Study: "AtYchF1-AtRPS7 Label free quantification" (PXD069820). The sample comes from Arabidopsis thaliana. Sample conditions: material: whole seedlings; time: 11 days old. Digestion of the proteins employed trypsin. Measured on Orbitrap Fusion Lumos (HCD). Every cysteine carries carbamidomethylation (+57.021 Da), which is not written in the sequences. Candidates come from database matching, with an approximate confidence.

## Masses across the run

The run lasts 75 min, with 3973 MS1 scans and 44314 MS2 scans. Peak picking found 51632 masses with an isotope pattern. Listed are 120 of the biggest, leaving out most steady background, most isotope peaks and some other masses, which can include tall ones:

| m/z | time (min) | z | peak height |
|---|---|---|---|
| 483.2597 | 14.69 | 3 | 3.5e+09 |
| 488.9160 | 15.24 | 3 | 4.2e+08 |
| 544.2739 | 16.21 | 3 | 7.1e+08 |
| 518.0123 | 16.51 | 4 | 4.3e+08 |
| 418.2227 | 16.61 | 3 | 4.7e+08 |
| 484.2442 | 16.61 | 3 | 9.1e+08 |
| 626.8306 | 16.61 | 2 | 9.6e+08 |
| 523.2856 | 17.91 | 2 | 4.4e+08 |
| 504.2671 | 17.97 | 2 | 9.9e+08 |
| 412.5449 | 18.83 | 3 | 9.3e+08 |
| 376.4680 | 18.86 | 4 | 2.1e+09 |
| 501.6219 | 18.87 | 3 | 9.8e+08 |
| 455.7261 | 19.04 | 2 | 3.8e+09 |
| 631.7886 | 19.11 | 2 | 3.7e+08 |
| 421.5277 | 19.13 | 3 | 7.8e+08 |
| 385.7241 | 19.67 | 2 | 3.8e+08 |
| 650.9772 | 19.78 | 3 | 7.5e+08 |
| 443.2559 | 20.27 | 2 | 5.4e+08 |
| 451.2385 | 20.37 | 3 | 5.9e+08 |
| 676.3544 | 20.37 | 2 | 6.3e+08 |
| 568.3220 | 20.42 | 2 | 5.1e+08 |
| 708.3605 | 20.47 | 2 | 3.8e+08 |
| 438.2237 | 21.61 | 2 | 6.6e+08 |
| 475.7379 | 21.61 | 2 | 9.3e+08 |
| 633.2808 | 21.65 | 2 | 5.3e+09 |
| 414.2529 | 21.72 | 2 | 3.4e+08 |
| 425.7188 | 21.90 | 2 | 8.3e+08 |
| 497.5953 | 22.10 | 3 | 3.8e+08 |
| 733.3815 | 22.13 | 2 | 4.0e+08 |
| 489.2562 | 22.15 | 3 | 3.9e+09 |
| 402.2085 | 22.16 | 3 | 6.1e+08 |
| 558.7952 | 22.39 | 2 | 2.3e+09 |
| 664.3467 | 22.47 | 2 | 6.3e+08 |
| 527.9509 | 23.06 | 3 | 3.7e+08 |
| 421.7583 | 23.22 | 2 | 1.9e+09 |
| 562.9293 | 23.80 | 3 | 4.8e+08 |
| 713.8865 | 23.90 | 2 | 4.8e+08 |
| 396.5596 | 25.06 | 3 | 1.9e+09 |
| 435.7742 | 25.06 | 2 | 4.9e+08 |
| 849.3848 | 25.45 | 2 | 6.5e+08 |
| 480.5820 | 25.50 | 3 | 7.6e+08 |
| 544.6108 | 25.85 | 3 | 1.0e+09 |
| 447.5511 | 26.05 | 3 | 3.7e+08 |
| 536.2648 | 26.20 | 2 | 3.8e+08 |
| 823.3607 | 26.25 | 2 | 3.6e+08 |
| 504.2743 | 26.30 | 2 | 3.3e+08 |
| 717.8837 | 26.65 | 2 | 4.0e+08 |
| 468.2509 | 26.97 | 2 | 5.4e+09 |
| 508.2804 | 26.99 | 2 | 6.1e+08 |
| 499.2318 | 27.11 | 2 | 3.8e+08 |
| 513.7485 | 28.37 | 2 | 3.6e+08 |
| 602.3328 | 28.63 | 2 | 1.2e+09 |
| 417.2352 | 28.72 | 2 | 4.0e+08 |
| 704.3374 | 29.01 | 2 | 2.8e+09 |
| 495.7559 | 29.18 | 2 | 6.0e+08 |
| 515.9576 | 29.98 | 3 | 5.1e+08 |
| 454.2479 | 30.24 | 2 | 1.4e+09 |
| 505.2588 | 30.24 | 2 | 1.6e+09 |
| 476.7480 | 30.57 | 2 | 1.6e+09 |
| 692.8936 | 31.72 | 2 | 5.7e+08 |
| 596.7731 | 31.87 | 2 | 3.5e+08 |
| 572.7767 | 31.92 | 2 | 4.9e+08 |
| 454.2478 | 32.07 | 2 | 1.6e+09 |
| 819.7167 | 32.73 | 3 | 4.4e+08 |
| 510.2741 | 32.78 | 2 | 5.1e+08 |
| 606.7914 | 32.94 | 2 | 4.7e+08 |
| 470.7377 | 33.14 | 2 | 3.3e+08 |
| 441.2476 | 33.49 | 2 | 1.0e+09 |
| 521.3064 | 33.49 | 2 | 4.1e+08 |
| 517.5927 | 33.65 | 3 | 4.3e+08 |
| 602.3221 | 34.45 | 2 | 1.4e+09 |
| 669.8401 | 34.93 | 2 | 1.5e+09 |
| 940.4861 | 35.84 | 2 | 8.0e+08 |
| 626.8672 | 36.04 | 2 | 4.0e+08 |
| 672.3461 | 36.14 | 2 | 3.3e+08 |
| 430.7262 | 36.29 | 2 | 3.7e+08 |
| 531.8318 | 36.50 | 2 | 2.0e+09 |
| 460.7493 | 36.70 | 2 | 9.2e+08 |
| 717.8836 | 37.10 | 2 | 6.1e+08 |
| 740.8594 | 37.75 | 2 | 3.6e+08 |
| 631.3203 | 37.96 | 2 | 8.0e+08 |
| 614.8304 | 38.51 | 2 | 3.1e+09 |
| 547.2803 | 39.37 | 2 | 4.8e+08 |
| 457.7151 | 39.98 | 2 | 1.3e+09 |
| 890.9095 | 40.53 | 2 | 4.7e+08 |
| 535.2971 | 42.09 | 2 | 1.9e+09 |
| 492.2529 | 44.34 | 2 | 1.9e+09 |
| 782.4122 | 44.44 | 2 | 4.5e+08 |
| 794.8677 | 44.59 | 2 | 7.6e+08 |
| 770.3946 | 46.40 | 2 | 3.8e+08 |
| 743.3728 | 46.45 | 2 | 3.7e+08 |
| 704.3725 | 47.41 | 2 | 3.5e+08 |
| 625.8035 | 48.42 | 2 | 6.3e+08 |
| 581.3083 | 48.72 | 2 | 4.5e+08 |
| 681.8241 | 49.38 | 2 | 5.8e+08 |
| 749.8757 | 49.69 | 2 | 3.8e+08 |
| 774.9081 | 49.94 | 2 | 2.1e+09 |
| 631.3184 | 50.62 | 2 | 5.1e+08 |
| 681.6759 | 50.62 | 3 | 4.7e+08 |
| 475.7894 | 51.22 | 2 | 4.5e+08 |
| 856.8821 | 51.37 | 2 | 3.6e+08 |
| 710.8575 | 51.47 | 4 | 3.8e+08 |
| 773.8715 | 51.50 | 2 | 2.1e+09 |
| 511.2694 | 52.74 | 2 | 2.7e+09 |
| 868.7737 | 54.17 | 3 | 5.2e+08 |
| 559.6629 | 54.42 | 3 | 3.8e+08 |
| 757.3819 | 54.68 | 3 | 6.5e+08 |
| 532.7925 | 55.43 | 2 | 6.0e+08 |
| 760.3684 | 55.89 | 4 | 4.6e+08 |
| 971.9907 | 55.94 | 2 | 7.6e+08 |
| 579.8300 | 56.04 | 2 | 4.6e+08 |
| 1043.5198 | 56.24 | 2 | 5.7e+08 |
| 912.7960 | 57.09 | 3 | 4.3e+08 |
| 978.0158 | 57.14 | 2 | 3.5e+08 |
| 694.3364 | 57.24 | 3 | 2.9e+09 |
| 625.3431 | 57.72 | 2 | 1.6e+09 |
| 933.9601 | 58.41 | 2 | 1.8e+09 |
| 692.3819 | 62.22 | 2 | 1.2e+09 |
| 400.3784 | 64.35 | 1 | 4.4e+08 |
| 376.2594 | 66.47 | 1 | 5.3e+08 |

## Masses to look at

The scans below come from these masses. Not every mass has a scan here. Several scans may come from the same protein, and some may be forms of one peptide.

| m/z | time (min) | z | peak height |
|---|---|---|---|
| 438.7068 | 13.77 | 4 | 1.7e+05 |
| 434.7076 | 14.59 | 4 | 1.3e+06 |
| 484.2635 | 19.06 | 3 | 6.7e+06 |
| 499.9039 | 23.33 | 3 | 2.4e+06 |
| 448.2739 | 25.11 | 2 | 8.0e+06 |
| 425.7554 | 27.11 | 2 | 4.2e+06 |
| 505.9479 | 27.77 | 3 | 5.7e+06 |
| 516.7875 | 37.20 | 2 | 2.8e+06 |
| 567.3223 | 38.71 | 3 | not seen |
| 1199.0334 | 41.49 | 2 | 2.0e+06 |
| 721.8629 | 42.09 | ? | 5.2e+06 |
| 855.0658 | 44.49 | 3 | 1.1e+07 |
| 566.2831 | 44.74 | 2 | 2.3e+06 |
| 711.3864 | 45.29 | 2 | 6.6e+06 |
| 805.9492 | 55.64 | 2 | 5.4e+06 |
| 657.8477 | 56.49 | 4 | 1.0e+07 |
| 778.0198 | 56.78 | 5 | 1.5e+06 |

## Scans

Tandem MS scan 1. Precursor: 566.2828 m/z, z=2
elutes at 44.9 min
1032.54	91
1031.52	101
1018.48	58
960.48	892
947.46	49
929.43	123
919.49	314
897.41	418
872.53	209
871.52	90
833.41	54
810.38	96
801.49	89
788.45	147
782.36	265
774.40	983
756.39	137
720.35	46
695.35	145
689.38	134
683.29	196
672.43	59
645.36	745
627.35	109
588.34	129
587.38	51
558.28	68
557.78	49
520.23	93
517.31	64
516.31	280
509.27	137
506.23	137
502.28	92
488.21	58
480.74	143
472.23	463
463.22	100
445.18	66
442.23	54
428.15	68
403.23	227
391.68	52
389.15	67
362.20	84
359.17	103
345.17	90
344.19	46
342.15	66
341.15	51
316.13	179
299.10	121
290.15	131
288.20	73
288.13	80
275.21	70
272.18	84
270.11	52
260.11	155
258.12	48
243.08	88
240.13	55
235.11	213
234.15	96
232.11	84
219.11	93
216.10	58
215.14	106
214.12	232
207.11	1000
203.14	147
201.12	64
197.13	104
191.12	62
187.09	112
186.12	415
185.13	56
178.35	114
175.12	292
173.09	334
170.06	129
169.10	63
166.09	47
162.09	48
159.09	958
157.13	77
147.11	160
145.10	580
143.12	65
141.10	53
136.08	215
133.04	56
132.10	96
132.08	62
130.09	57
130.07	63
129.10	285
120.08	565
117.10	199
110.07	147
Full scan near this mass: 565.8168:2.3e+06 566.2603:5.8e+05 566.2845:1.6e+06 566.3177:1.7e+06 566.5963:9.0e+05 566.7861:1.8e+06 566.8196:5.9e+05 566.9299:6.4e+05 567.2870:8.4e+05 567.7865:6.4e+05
Candidates:
- HNGPNYVFAL (prob. 0.60)
- another sequence or form (prob. 0.40)
Protein: Cytochrome c1 1, heme protein, mitochondrial (CYC1-1, Q9LK29), if the peptide is right
Peak labels:
- 132.10: y1
- 203.14: y2
- 520.23: b5
- 683.29: b6
- 342.15: b6++
- 782.36: b7
- 391.68: b7++
- 929.43: b8
- 185.13: y2-H2O
- 110.07: imm H
- 120.08: imm F
- 136.08: imm Y

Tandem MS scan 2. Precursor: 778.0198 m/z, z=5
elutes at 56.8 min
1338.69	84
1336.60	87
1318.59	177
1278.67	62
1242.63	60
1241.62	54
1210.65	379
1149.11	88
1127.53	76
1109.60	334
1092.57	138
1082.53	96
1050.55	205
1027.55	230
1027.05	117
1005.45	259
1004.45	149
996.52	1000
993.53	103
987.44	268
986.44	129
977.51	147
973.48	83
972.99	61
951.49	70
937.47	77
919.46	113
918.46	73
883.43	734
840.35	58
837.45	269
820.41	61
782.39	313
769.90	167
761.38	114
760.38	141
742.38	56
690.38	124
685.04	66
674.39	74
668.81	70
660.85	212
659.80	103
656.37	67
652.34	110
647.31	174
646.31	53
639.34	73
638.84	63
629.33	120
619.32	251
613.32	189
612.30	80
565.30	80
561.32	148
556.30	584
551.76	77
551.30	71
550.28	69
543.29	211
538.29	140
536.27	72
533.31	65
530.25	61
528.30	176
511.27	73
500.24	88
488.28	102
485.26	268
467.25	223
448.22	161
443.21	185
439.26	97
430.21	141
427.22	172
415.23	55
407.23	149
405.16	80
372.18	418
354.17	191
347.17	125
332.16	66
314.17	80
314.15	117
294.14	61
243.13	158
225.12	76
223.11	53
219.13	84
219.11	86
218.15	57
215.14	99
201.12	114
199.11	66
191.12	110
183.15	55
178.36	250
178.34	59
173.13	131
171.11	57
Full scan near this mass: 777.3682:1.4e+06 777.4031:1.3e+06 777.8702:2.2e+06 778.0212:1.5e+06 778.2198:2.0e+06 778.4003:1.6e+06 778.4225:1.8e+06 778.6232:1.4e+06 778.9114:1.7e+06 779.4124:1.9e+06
Candidates:
- IFHNPHVNVANPKPTSTVVMIPTIDLGGVFESTVVR (prob. 0.90)
Protein: Probable 2-oxoacid dependent dioxygenase (GSL-OH, Q9SKK4)
Peak labels:
- 690.38: y6
- 837.45: y7
- 993.53: y9
- 1050.55: y10
- 1278.67: y12
- 565.30: b10++
- 556.30: b15+++
- 977.51: b18++
- 1027.05: b19++
- 685.04: b19+++
- 1092.57: b20++
- 1149.11: b21++
- 820.41: y7-NH3
- 613.32: b11-H2O++
- 919.46: b17-NH3++
- 1027.55: b19++ 13C
Further peaks fit a co-eluting peptide: AFQTLLTYMGNVAK, charge 2, m/z 778.91; its peaks: y2 218.15, b2 219.11, b3 347.17, b4 448.22, y5 488.28, y6 619.32, b6 674.39, y7 782.39, y8 883.43, y9 996.52, y10 1109.60, y11 1210.65

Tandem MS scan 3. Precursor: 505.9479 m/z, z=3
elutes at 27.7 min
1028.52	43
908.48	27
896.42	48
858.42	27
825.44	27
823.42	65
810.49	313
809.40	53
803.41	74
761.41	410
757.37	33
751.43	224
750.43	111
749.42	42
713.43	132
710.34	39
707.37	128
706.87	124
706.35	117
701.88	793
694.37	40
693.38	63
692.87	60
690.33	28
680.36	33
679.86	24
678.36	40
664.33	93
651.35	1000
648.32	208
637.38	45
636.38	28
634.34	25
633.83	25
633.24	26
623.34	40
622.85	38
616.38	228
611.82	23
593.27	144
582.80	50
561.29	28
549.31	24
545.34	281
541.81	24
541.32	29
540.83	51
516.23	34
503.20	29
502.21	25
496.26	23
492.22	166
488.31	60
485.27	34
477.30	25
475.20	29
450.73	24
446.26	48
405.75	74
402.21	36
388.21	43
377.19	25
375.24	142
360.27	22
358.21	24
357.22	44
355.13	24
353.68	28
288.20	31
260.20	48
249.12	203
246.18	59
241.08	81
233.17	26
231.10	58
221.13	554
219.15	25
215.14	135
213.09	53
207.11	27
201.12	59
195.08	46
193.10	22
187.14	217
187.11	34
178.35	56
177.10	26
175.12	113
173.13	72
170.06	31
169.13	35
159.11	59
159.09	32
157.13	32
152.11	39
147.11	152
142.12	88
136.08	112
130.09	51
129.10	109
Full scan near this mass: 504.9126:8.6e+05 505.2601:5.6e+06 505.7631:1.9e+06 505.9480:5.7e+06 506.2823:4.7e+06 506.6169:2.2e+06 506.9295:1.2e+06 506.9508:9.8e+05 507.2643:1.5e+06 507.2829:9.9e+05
Candidates:
- LTGYRDPPAGISIR (prob. 0.99)
Protein: Cytochrome c1 1, heme protein, mitochondrial (CYC1-1, Q9LK29) (or a close relative)
Peak labels:
- 175.12: y1
- 288.20: y2
- 375.24: y3
- 545.34: y5
- 616.38: y6
- 713.43: y7
- 357.22: y7++
- 810.49: y8
- 405.75: y8++
- 622.85: y11++
- 651.35: y12++
- 701.88: y13++
- 215.14: b2
- 706.35: b6
- 353.68: b6++
- 803.41: b7
- 402.21: b7++
- 450.73: b8++
- 1028.52: b10
- 358.21: y3-NH3
- 908.48: y9-NH3
- 692.87: y13-H2O++
- 187.14: a2
- 678.36: a6
- 173.13: int IS-CO
- 201.12: int IS
- 213.09: int DP
- 377.19: int GYR
- 492.22: int GYRD
- 136.08: imm Y
- 693.38: y13-H2O++ 13C

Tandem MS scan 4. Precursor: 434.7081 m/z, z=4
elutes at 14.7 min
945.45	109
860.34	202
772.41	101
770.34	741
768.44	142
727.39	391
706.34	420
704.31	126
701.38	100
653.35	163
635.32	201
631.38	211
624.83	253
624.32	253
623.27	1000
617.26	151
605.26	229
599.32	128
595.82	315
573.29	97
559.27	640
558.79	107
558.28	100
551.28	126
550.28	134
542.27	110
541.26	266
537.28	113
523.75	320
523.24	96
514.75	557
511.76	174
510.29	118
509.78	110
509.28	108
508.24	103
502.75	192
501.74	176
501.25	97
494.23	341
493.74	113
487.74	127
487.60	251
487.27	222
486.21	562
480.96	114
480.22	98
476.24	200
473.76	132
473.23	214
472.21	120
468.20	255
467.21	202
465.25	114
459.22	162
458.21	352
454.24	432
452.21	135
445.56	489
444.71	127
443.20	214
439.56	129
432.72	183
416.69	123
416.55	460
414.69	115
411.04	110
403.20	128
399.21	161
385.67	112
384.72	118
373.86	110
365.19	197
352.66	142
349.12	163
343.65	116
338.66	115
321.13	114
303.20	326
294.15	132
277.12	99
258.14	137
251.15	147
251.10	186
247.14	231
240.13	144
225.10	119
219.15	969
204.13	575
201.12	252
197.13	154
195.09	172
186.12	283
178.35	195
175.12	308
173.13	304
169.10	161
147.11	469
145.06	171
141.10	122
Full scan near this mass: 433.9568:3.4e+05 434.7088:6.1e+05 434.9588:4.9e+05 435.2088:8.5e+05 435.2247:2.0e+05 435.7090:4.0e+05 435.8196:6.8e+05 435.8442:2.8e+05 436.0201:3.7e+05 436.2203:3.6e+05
Candidates:
- HGFSGMPASHGASLSHR (prob. 0.90)
Protein: Large ribosomal subunit protein uL3m (RPL3B, Q9LRN8)
Peak labels:
- 175.12: y1
- 399.21: y3
- 599.32: y5
- 727.39: y7
- 432.72: y8++
- 476.24: y9++
- 511.76: y10++
- 373.86: y11+++
- 195.09: b2
- 486.21: b5
- 502.75: y10-H2O++
- 551.28: y11-H2O++
- 468.20: b5-H2O

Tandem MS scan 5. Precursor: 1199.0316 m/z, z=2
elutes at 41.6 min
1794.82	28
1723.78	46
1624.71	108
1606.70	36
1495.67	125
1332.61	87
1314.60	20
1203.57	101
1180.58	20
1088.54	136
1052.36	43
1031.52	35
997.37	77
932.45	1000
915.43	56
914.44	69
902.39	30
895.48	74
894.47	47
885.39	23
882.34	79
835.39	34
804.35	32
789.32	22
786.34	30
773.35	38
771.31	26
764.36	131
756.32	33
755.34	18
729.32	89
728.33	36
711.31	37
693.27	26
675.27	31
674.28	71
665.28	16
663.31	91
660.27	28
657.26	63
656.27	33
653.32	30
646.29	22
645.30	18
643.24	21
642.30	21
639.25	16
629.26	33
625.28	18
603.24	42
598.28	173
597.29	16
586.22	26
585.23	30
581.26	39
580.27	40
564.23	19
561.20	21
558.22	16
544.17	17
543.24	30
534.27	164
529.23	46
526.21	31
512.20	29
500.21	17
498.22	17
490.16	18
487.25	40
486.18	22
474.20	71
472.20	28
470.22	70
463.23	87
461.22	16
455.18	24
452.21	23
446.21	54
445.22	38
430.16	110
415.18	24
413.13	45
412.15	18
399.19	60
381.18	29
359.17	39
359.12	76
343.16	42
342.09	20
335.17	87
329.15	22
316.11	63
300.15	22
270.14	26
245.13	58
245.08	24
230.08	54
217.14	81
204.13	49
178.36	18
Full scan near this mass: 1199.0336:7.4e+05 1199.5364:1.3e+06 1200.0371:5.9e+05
Candidates:
- MLNDEAVEYEDGVPATEAQMGK (prob. 0.99)
Protein: Cytochrome c1 1, heme protein, mitochondrial (CYC1-1, Q9LK29)
Peak labels:
- 204.13: y2
- 335.17: y3
- 463.23: y4
- 534.27: y5
- 663.31: y6
- 764.36: y7
- 835.39: y8
- 932.45: y9
- 1031.52: y10
- 1088.54: y11
- 1203.57: y12
- 1332.61: y13
- 1495.67: y14
- 1624.71: y15
- 1723.78: y16
- 1794.82: y17
- 245.13: b2
- 359.17: b3
- 474.20: b4
- 603.24: b5
- 674.28: b6
- 773.35: b7
- 902.39: b8
- 445.22: y4-H2O
- 446.21: y4-NH3
- 645.30: y6-H2O
- 646.29: y6-NH3
- 914.44: y9-H2O
- 915.43: y9-NH3
- 1314.60: y13-H2O
- 1606.70: y15-H2O
- 804.35: y15-NH3++
- 585.23: b5-H2O
- 586.22: b5-NH3
- 656.27: b6-H2O
- 755.34: b7-H2O
- 756.32: b7-NH3
- 217.14: a2
- 230.08: int ND
- 245.08: int DE
- 270.14: int PAT
- 300.15: int EAV
- 316.11: int DEA
- 329.15: int EAQ
- 343.16: int LND
- 359.12: int NDE
- 399.19: int PATE
- 415.18: int DEAV
- 430.16: int NDEA
- 470.22: int PATEA
- 472.20: int LNDE
- 598.28: int PATEAQ

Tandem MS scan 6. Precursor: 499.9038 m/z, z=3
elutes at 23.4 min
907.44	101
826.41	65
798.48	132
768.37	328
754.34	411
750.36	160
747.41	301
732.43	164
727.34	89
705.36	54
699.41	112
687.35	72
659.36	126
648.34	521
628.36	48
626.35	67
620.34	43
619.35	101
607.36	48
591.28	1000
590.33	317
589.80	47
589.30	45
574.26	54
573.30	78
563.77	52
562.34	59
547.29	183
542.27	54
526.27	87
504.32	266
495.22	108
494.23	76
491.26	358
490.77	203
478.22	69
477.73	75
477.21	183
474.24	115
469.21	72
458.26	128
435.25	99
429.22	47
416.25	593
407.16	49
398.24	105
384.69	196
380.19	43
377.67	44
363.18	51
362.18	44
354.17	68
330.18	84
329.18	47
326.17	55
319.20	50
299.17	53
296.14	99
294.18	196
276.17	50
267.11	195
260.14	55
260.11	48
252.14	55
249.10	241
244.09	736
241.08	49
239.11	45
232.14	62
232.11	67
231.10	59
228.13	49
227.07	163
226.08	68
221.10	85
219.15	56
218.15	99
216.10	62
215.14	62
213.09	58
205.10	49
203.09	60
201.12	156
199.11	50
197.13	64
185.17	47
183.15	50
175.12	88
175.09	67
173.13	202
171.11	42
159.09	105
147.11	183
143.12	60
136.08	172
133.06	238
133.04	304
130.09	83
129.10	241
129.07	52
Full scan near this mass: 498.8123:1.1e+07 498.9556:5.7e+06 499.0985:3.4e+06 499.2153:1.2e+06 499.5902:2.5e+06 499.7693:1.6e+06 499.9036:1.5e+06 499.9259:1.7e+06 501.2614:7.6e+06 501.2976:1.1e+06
Candidates:
- EELATWPEHETR (prob. 0.90)
Protein: Nudix hydrolase 16, mitochondrial (NUDT16, Q9LHK1)
Peak labels:
- 175.12: y1
- 276.17: y2
- 542.27: y4
- 768.37: y6
- 384.69: y6++
- 477.73: y7++
- 563.77: y9++
- 750.36: y6-H2O
- 469.21: y7-NH3++
- 241.08: b2-H2O
- 354.17: b3-H2O
- 231.10: a2
- 494.23: precursor-NH3+++
- 159.09: imm W
Further peaks fit a co-eluting peptide: KYAQVCVTMPTAK, charge 3, m/z 499.59; its peaks: y1 147.11, y2 218.15, y3 319.20, y4 416.25, b4 491.26, y5 547.29, b5 590.33, y6 648.34, y7 747.41, y8 907.44

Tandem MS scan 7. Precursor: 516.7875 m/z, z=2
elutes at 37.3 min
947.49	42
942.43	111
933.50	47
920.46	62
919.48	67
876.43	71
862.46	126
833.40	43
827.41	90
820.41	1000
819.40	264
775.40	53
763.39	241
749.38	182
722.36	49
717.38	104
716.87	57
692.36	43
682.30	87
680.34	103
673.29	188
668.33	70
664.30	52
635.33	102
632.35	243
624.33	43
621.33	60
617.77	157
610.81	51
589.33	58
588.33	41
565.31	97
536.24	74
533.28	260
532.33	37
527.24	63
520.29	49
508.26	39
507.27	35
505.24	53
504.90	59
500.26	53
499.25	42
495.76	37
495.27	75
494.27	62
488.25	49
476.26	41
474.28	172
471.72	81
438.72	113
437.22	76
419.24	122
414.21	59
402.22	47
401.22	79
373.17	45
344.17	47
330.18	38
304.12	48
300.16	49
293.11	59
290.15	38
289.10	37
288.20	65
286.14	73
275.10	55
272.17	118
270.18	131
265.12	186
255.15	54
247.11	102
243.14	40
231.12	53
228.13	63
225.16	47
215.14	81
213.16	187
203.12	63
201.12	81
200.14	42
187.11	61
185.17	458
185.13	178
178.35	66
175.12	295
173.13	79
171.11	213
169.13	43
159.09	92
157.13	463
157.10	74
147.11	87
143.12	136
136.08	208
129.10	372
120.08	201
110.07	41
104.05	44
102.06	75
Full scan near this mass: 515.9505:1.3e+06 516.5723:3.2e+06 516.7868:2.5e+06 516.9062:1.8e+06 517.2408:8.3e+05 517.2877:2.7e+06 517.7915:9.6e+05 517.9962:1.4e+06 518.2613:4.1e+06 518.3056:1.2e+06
Candidates:
- LVAGCIPFR (prob. 0.98)
Protein: Nudix hydrolase 16, mitochondrial (NUDT16, Q9LHK1)
Peak labels:
- 175.12: y1
- 419.24: y3
- 532.33: y4
- 692.36: y5
- 749.38: y6
- 820.41: y7
- 919.48: y8
- 213.16: b2
- 402.22: y3-NH3
- 185.17: a2
- 228.13: int VAG
- 289.10: int AGC
- 120.08: imm F

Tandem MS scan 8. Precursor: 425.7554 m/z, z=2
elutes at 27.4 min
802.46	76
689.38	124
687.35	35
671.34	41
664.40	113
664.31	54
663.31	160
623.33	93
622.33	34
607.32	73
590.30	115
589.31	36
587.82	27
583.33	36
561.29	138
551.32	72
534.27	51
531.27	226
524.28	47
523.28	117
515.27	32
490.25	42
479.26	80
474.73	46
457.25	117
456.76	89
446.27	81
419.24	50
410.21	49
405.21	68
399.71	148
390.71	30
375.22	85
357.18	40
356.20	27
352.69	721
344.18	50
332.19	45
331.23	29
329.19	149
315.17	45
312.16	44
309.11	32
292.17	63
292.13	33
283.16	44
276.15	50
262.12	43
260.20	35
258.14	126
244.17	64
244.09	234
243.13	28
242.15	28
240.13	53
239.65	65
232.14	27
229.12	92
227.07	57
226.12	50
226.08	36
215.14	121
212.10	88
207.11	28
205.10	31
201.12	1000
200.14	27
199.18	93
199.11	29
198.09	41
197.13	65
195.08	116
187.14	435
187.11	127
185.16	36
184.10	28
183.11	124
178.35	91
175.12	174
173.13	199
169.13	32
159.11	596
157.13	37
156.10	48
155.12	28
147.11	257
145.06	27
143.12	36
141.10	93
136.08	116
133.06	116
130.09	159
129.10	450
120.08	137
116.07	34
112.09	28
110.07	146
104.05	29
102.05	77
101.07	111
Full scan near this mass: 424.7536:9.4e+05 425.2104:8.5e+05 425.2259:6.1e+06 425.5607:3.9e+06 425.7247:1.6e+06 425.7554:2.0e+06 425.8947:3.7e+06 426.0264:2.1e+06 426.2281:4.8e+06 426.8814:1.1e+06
Candidates:
- SVIGYAIK (prob. 0.30)
- SVAGILYK (prob. 0.20)
- another sequence or form (prob. 0.50)
Different peptides fit this precursor.
Peak labels (top candidate):
- 147.11: y1
- 260.20: y2
- 331.23: y3
- 551.32: y5
- 664.40: y6
- 187.11: b2
- 129.10: y1-H2O
- 130.09: y1-NH3
- 159.11: a2
- 136.08: imm Y

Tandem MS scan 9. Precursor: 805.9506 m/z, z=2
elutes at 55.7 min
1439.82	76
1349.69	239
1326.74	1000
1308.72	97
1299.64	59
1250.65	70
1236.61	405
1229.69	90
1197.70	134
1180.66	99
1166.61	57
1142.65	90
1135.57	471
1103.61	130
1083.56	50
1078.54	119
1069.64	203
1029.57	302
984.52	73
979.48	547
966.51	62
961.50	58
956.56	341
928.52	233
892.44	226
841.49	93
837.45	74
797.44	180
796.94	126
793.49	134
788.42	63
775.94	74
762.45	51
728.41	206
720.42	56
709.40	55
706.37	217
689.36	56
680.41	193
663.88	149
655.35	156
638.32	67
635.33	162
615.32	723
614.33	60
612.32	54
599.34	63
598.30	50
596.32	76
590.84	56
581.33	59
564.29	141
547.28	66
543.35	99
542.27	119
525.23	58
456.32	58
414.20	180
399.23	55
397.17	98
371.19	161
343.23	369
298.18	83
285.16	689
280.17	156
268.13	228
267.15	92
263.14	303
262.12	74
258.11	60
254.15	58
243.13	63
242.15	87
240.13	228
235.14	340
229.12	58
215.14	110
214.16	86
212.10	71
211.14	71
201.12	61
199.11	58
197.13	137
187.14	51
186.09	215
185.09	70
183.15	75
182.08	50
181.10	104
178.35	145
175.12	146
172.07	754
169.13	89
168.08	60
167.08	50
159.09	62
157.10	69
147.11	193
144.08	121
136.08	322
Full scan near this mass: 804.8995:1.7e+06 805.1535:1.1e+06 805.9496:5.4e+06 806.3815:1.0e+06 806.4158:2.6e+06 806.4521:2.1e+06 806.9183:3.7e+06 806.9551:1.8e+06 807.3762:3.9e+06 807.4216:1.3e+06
Candidates:
- QGVPSLTSLLPGAGASR (prob. 0.99)
Protein: hypothetical protein (AT9943_LOCUS7649, A0A7G2EBP1)
Peak labels:
- 175.12: y1
- 615.32: y7
- 728.41: y8
- 841.49: y9
- 928.52: y10
- 1029.57: y11
- 1142.65: y12
- 1229.69: y13
- 1326.74: y14
- 663.88: y14++
- 186.09: b2
- 285.16: b3
- 1308.72: y14-H2O
- 168.08: b2-H2O
- 267.15: b3-H2O
- 268.13: b3-NH3
- 796.94: precursor-H2O++
- 797.44: precursor-NH3++
- 254.15: int GVP
- 280.17: int PSL-H2O
- 298.18: int PSL
- 399.23: int PSLT
- 599.34: int PSLTSL
Further peaks fit a co-eluting peptide: YVLTGVSWAAGAFNR, charge 2, m/z 806.42; its peaks: b2 263.14, y5 564.29, y6 635.33, y7 706.37, y8 892.44, y9 979.48, y10 1078.54, y11 1135.57, y12 1236.61, y13 1349.69

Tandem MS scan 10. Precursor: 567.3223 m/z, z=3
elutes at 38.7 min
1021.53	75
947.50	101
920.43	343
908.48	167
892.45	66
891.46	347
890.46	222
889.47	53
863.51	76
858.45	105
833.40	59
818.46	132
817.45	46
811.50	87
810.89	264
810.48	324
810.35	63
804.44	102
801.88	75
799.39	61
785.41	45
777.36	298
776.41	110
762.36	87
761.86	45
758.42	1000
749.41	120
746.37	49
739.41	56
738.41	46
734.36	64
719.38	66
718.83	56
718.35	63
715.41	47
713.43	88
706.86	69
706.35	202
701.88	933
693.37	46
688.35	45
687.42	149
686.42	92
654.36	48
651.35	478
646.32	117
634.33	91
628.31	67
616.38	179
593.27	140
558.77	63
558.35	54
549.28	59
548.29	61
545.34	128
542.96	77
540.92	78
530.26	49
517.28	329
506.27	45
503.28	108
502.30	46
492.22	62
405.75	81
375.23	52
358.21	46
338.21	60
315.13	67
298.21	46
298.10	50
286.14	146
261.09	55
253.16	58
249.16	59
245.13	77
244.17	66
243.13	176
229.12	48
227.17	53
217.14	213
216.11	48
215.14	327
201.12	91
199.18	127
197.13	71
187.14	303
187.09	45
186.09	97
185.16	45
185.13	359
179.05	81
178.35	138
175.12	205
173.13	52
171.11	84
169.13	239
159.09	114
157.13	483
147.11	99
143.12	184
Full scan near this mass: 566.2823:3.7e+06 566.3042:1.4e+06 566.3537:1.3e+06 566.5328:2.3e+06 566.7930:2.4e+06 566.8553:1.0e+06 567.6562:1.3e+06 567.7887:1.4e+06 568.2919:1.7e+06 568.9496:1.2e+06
Compared with scan 3, this peptide measures about 184.12 Da heavier. The peaks in common include that scan's y3, y5, y6, y7, y8, y8++, y12++ and y13++.
Candidates:
- ALLTGYRDPPAGISIR (prob. 0.99)
Protein: Cytochrome c1 1, heme protein, mitochondrial (CYC1-1, Q9LK29) (or a close relative)
Peak labels:
- 175.12: y1
- 375.23: y3
- 545.34: y5
- 616.38: y6
- 713.43: y7
- 810.48: y8
- 405.75: y8++
- 651.35: y12++
- 701.88: y13++
- 758.42: y14++
- 185.13: b2
- 298.21: b3
- 358.21: y3-NH3
- 908.48: y9-NH3
- 693.37: y13-NH3++
- 749.41: y14-H2O++
- 654.36: b13-H2O++
- 157.13: a2
- 492.22: int GYRD

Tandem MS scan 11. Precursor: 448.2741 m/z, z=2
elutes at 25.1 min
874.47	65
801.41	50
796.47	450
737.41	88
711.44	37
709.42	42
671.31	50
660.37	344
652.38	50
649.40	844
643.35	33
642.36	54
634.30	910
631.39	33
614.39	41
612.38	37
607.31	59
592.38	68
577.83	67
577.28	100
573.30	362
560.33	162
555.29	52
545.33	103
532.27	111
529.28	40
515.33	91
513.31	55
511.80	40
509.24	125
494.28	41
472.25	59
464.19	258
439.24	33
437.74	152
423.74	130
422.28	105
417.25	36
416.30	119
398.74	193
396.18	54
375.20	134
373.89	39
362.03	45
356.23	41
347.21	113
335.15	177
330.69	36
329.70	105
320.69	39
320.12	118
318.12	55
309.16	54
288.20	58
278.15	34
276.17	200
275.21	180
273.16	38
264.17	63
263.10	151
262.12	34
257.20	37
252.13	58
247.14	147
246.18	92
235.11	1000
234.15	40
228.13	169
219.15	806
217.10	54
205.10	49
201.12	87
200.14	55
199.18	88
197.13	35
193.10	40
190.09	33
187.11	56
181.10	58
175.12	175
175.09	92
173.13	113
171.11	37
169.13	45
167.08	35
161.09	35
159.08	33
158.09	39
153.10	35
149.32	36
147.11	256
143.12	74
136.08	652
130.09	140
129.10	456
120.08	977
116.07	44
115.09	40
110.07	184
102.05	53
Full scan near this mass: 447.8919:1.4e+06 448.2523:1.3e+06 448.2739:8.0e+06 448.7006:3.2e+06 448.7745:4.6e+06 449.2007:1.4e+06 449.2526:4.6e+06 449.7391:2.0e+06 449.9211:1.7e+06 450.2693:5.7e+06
Candidates: no reliable match

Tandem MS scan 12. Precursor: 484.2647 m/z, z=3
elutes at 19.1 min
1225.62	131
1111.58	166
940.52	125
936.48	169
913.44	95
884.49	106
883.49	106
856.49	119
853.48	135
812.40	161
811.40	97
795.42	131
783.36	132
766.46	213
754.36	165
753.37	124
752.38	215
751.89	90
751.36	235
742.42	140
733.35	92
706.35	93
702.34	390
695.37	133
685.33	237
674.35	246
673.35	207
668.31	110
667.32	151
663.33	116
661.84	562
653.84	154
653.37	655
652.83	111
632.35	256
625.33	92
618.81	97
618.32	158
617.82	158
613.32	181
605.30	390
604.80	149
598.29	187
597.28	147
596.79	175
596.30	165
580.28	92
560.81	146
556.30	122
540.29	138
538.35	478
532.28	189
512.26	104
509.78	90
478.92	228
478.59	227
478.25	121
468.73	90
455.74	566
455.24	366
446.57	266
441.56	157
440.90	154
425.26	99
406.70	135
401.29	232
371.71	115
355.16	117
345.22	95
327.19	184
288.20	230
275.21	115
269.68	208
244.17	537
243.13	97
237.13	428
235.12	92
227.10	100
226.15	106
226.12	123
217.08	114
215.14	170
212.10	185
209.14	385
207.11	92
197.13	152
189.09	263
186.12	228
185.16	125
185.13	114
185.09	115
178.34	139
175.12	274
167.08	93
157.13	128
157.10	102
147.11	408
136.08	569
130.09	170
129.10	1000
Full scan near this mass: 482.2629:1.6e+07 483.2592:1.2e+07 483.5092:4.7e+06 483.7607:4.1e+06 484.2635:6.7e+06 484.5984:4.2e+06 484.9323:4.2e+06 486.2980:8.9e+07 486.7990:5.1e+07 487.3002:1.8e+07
Candidates:
- KPNGNSSLDHLRI (prob. 0.99)
Protein: Probable 2-oxoacid dependent dioxygenase (GSL-OH, Q9SKK4)
Peak labels:
- 288.20: y2
- 401.29: y3
- 538.35: y4
- 269.68: y4++
- 653.37: y5
- 327.19: y5++
- 766.46: y6
- 940.52: y8
- 1111.58: y10
- 556.30: y10++
- 1225.62: y11
- 613.32: y11++
- 661.84: y12++
- 441.56: y12+++
- 226.15: b2
- 598.29: b6
- 685.33: b7
- 913.44: b9
- 604.80: y11-NH3++
- 652.83: y12-H2O++
- 580.28: b6-H2O
- 667.32: b7-H2O
- 478.59: precursor-NH3+++
- 478.92: precursor-NH3+++ 13C

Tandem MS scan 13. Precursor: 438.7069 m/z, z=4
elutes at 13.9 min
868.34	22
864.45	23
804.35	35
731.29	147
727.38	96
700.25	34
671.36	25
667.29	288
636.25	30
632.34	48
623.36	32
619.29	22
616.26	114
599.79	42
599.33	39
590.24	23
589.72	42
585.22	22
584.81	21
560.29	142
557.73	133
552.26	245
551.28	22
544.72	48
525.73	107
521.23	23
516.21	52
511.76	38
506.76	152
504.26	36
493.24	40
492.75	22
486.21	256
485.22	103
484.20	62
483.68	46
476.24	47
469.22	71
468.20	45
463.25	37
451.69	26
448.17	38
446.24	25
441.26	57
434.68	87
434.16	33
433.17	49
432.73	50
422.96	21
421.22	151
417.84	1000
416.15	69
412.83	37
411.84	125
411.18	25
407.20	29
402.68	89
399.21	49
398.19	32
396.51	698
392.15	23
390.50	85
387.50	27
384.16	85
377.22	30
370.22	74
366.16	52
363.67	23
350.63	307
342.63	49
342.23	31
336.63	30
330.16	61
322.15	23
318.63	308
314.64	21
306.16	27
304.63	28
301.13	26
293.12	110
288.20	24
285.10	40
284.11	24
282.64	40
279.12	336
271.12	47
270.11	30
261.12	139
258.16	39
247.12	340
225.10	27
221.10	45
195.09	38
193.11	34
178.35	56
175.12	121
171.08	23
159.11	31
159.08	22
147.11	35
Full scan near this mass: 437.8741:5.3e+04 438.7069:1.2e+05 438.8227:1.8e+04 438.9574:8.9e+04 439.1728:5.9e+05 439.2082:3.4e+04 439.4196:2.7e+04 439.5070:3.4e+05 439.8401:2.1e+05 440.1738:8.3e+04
Against scan 4, the neutral mass is about 16.00 Da heavier. The peaks in common include scan 4's b5, y1, y3, y5, y7, y8++, y9++ and y10++.
Candidates:
- HGFSGM(+15.99)PASHGASLSHR (prob. 0.90)
Protein: Large ribosomal subunit protein uL3m (RPL3B, Q9LRN8)
Peak labels:
- 175.12: y1
- 399.21: y3
- 599.33: y5
- 727.38: y7
- 864.45: y8
- 432.73: y8++
- 476.24: y9++
- 511.76: y10++
- 560.29: y11++
- 195.09: b2
- 486.21: b5
- 551.28: y11-H2O++
- 411.18: b4-H2O
- 468.20: b5-H2O

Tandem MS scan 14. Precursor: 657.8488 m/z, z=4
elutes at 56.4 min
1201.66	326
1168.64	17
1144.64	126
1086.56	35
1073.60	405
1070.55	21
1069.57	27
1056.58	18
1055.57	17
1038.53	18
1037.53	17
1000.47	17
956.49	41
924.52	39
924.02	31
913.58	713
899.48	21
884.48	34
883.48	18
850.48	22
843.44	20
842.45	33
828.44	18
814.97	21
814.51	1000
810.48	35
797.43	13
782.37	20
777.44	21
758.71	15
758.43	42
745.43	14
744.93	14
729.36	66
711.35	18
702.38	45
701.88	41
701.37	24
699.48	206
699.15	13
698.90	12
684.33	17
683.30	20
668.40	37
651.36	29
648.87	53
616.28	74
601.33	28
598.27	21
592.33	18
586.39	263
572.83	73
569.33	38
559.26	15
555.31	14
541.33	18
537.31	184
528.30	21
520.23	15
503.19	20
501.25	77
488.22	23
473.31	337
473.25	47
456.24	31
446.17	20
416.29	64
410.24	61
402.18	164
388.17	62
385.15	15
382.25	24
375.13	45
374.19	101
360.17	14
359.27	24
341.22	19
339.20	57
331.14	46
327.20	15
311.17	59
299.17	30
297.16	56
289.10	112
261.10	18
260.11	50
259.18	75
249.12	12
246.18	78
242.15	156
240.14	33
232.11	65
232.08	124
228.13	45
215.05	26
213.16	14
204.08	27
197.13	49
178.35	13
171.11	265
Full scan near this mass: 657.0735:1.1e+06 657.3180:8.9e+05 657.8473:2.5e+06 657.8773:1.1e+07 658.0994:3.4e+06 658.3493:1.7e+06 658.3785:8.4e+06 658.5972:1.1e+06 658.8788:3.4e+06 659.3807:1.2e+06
Against scan 10, the neutral mass is about 928.42 Da heavier. Recurring here: scan 10's y8, y12++, y13++ and y14++.
Candidates:
- HNGPNYVFALLTGYRDPPAGISIR (prob. 0.90)
Protein: Cytochrome c1 1, heme protein, mitochondrial (CYC1-1, Q9LK29)
Peak labels:
- 810.48: y8
- 651.36: y12++
- 701.88: y13++
- 758.43: y14++
- 814.97: y15++
- 850.48: y16++
- 924.02: y17++
- 520.23: b5
- 683.30: b6
- 782.37: b7
- 1000.47: b9
- 843.44: b15-H2O++
- 702.38: y13++ 13C
- 924.52: y17++ 13C
Further peaks fit a co-eluting peptide: LGACVDLLGGLVK, charge 2, m/z 657.88; its peaks: b2 171.11, b3 242.15, y2 246.18, y3 359.27, b4 402.18, y4 416.29, y5 473.31, b5 501.25, y6 586.39, b6 616.28, y7 699.48, b7 729.36, y8 814.51, b8 842.45, b9 899.48, y9 913.58, b10 956.49, b11 1069.57, y10 1073.60, y11 1144.64, y12 1201.66

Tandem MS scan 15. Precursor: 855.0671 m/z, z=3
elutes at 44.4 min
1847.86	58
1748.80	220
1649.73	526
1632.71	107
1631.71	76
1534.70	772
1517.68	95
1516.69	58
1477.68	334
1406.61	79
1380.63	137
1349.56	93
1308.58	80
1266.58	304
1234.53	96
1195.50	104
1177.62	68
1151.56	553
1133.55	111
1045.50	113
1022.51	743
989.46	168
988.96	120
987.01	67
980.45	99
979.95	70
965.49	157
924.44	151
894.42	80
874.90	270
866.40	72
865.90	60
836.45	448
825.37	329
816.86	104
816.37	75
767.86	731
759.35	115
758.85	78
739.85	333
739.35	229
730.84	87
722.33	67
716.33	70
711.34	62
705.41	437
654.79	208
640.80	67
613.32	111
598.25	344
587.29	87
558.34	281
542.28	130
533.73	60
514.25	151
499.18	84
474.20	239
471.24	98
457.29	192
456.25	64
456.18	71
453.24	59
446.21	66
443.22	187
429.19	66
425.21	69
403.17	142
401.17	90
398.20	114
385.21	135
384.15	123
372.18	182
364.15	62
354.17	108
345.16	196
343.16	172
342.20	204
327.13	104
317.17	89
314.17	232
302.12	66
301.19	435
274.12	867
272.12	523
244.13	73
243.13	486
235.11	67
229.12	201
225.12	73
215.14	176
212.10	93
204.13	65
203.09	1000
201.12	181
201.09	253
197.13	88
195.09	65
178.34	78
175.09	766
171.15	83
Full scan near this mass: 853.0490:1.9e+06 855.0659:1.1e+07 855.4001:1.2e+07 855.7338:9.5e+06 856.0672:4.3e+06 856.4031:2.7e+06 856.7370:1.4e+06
Candidates:
- AMAAEIEVVDGPNDEGEMFTRPGK (prob. 0.99)
Protein: Cytochrome c1 1, heme protein, mitochondrial (CYC1-1, Q9LK29) (or a close relative)
Peak labels:
- 204.13: y2
- 301.19: y3
- 457.29: y4
- 558.34: y5
- 705.41: y6
- 836.45: y7
- 965.49: y8
- 1022.51: y9
- 1151.56: y10
- 1266.58: y11
- 1380.63: y12
- 1477.68: y13
- 739.35: y13++
- 1534.70: y14
- 767.86: y14++
- 1649.73: y15
- 825.37: y15++
- 1748.80: y16
- 874.90: y16++
- 1847.86: y17
- 924.44: y17++
- 988.96: y18++
- 1045.50: y19++
- 203.09: b2
- 274.12: b3
- 345.16: b4
- 474.20: b5
- 587.29: b6
- 716.33: b7
- 1133.55: y10-H2O
- 730.84: y13-NH3++
- 1516.69: y14-H2O
- 1517.68: y14-NH3
- 758.85: y14-H2O++
- 759.35: y14-NH3++
- 1631.71: y15-H2O
- 1632.71: y15-NH3
- 816.37: y15-H2O++
- 816.86: y15-NH3++
- 865.90: y16-H2O++
- 979.95: y18-H2O++
- 980.45: y18-NH3++
- 175.09: a2
- 317.17: a4
- 446.21: a5
- 201.09: int AE
- 201.12: int EV-CO
- 212.10: int PN
- 215.14: int EI-CO
- 225.12: int EI-H2O
- 229.12: int EV
- 243.13: int EI
- 272.12: int AAE
- 314.17: int AEI
- 327.13: int PND
- 342.20: int IEV
- 354.17: int EIE-H2O
- 372.18: int EIE
- 384.15: int DGPN
- 385.21: int AAEI
- 403.17: int MAAE
- 443.22: int AEIE
- 471.24: int EIEV
- 244.13: int EI 13C
- 739.85: y13++ 13C
- 866.40: y16-H2O++ 13C
- 989.46: y18++ 13C

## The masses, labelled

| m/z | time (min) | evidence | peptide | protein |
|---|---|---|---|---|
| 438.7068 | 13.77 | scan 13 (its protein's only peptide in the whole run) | HGFSGM(+15.99)PASHGASLSHR | RPL3B (rests on one peptide) |
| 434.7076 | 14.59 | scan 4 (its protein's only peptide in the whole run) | HGFSGMPASHGASLSHR | RPL3B (rests on one peptide) |
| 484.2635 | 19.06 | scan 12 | KPNGNSSLDHLRI | GSL-OH |
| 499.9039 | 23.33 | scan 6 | EELATWPEHETR | NUDT16 |
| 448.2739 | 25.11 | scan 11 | unknown | - |
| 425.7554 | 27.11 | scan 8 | SVIGYAIK (only a guess) | - |
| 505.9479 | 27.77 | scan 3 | LTGYRDPPAGISIR | CYC1-1 (or a close relative) |
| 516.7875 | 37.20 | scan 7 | LVAGCIPFR | NUDT16 |
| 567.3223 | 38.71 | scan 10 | ALLTGYRDPPAGISIR | CYC1-1 (or a close relative) |
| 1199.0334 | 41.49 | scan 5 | MLNDEAVEYEDGVPATEAQMGK | CYC1-1 |
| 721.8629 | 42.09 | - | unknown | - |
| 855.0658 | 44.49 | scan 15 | AMAAEIEVVDGPNDEGEMFTRPGK | CYC1-1 (or a close relative) |
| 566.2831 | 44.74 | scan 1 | HNGPNYVFAL (uncertain) | CYC1-1, if the peptide is right |
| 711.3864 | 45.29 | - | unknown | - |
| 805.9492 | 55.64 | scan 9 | QGVPSLTSLLPGAGASR | hypothetical protein (A0A7G2EBP1) |
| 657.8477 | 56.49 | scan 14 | HNGPNYVFALLTGYRDPPAGISIR | CYC1-1 |
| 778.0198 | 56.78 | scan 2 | IFHNPHVNVANPKPTSTVVMIPTIDLGGVFESTVVR | GSL-OH |

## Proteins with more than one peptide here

- Scans 2 and 12: 2 peptides of Probable 2-oxoacid dependent dioxygenase (GSL-OH, Q9SKK4). These scans cover residues 35-70 and 347-359 of its 359 residues.
- Scans 3, 5, 10, 14 and 15: 5 peptides of Cytochrome c1 1, heme protein, mitochondrial (CYC1-1, Q9LK29). These scans cover residues 129-152, 187-210 and 229-250 of its 307 residues. 3 of the peptides could also come from a close relative. Scan 1 may belong here too.
- Scans 6 and 7: 2 peptides of Nudix hydrolase 16, mitochondrial (NUDT16, Q9LHK1). These scans cover residues 21-29 and 124-135 of its 180 residues.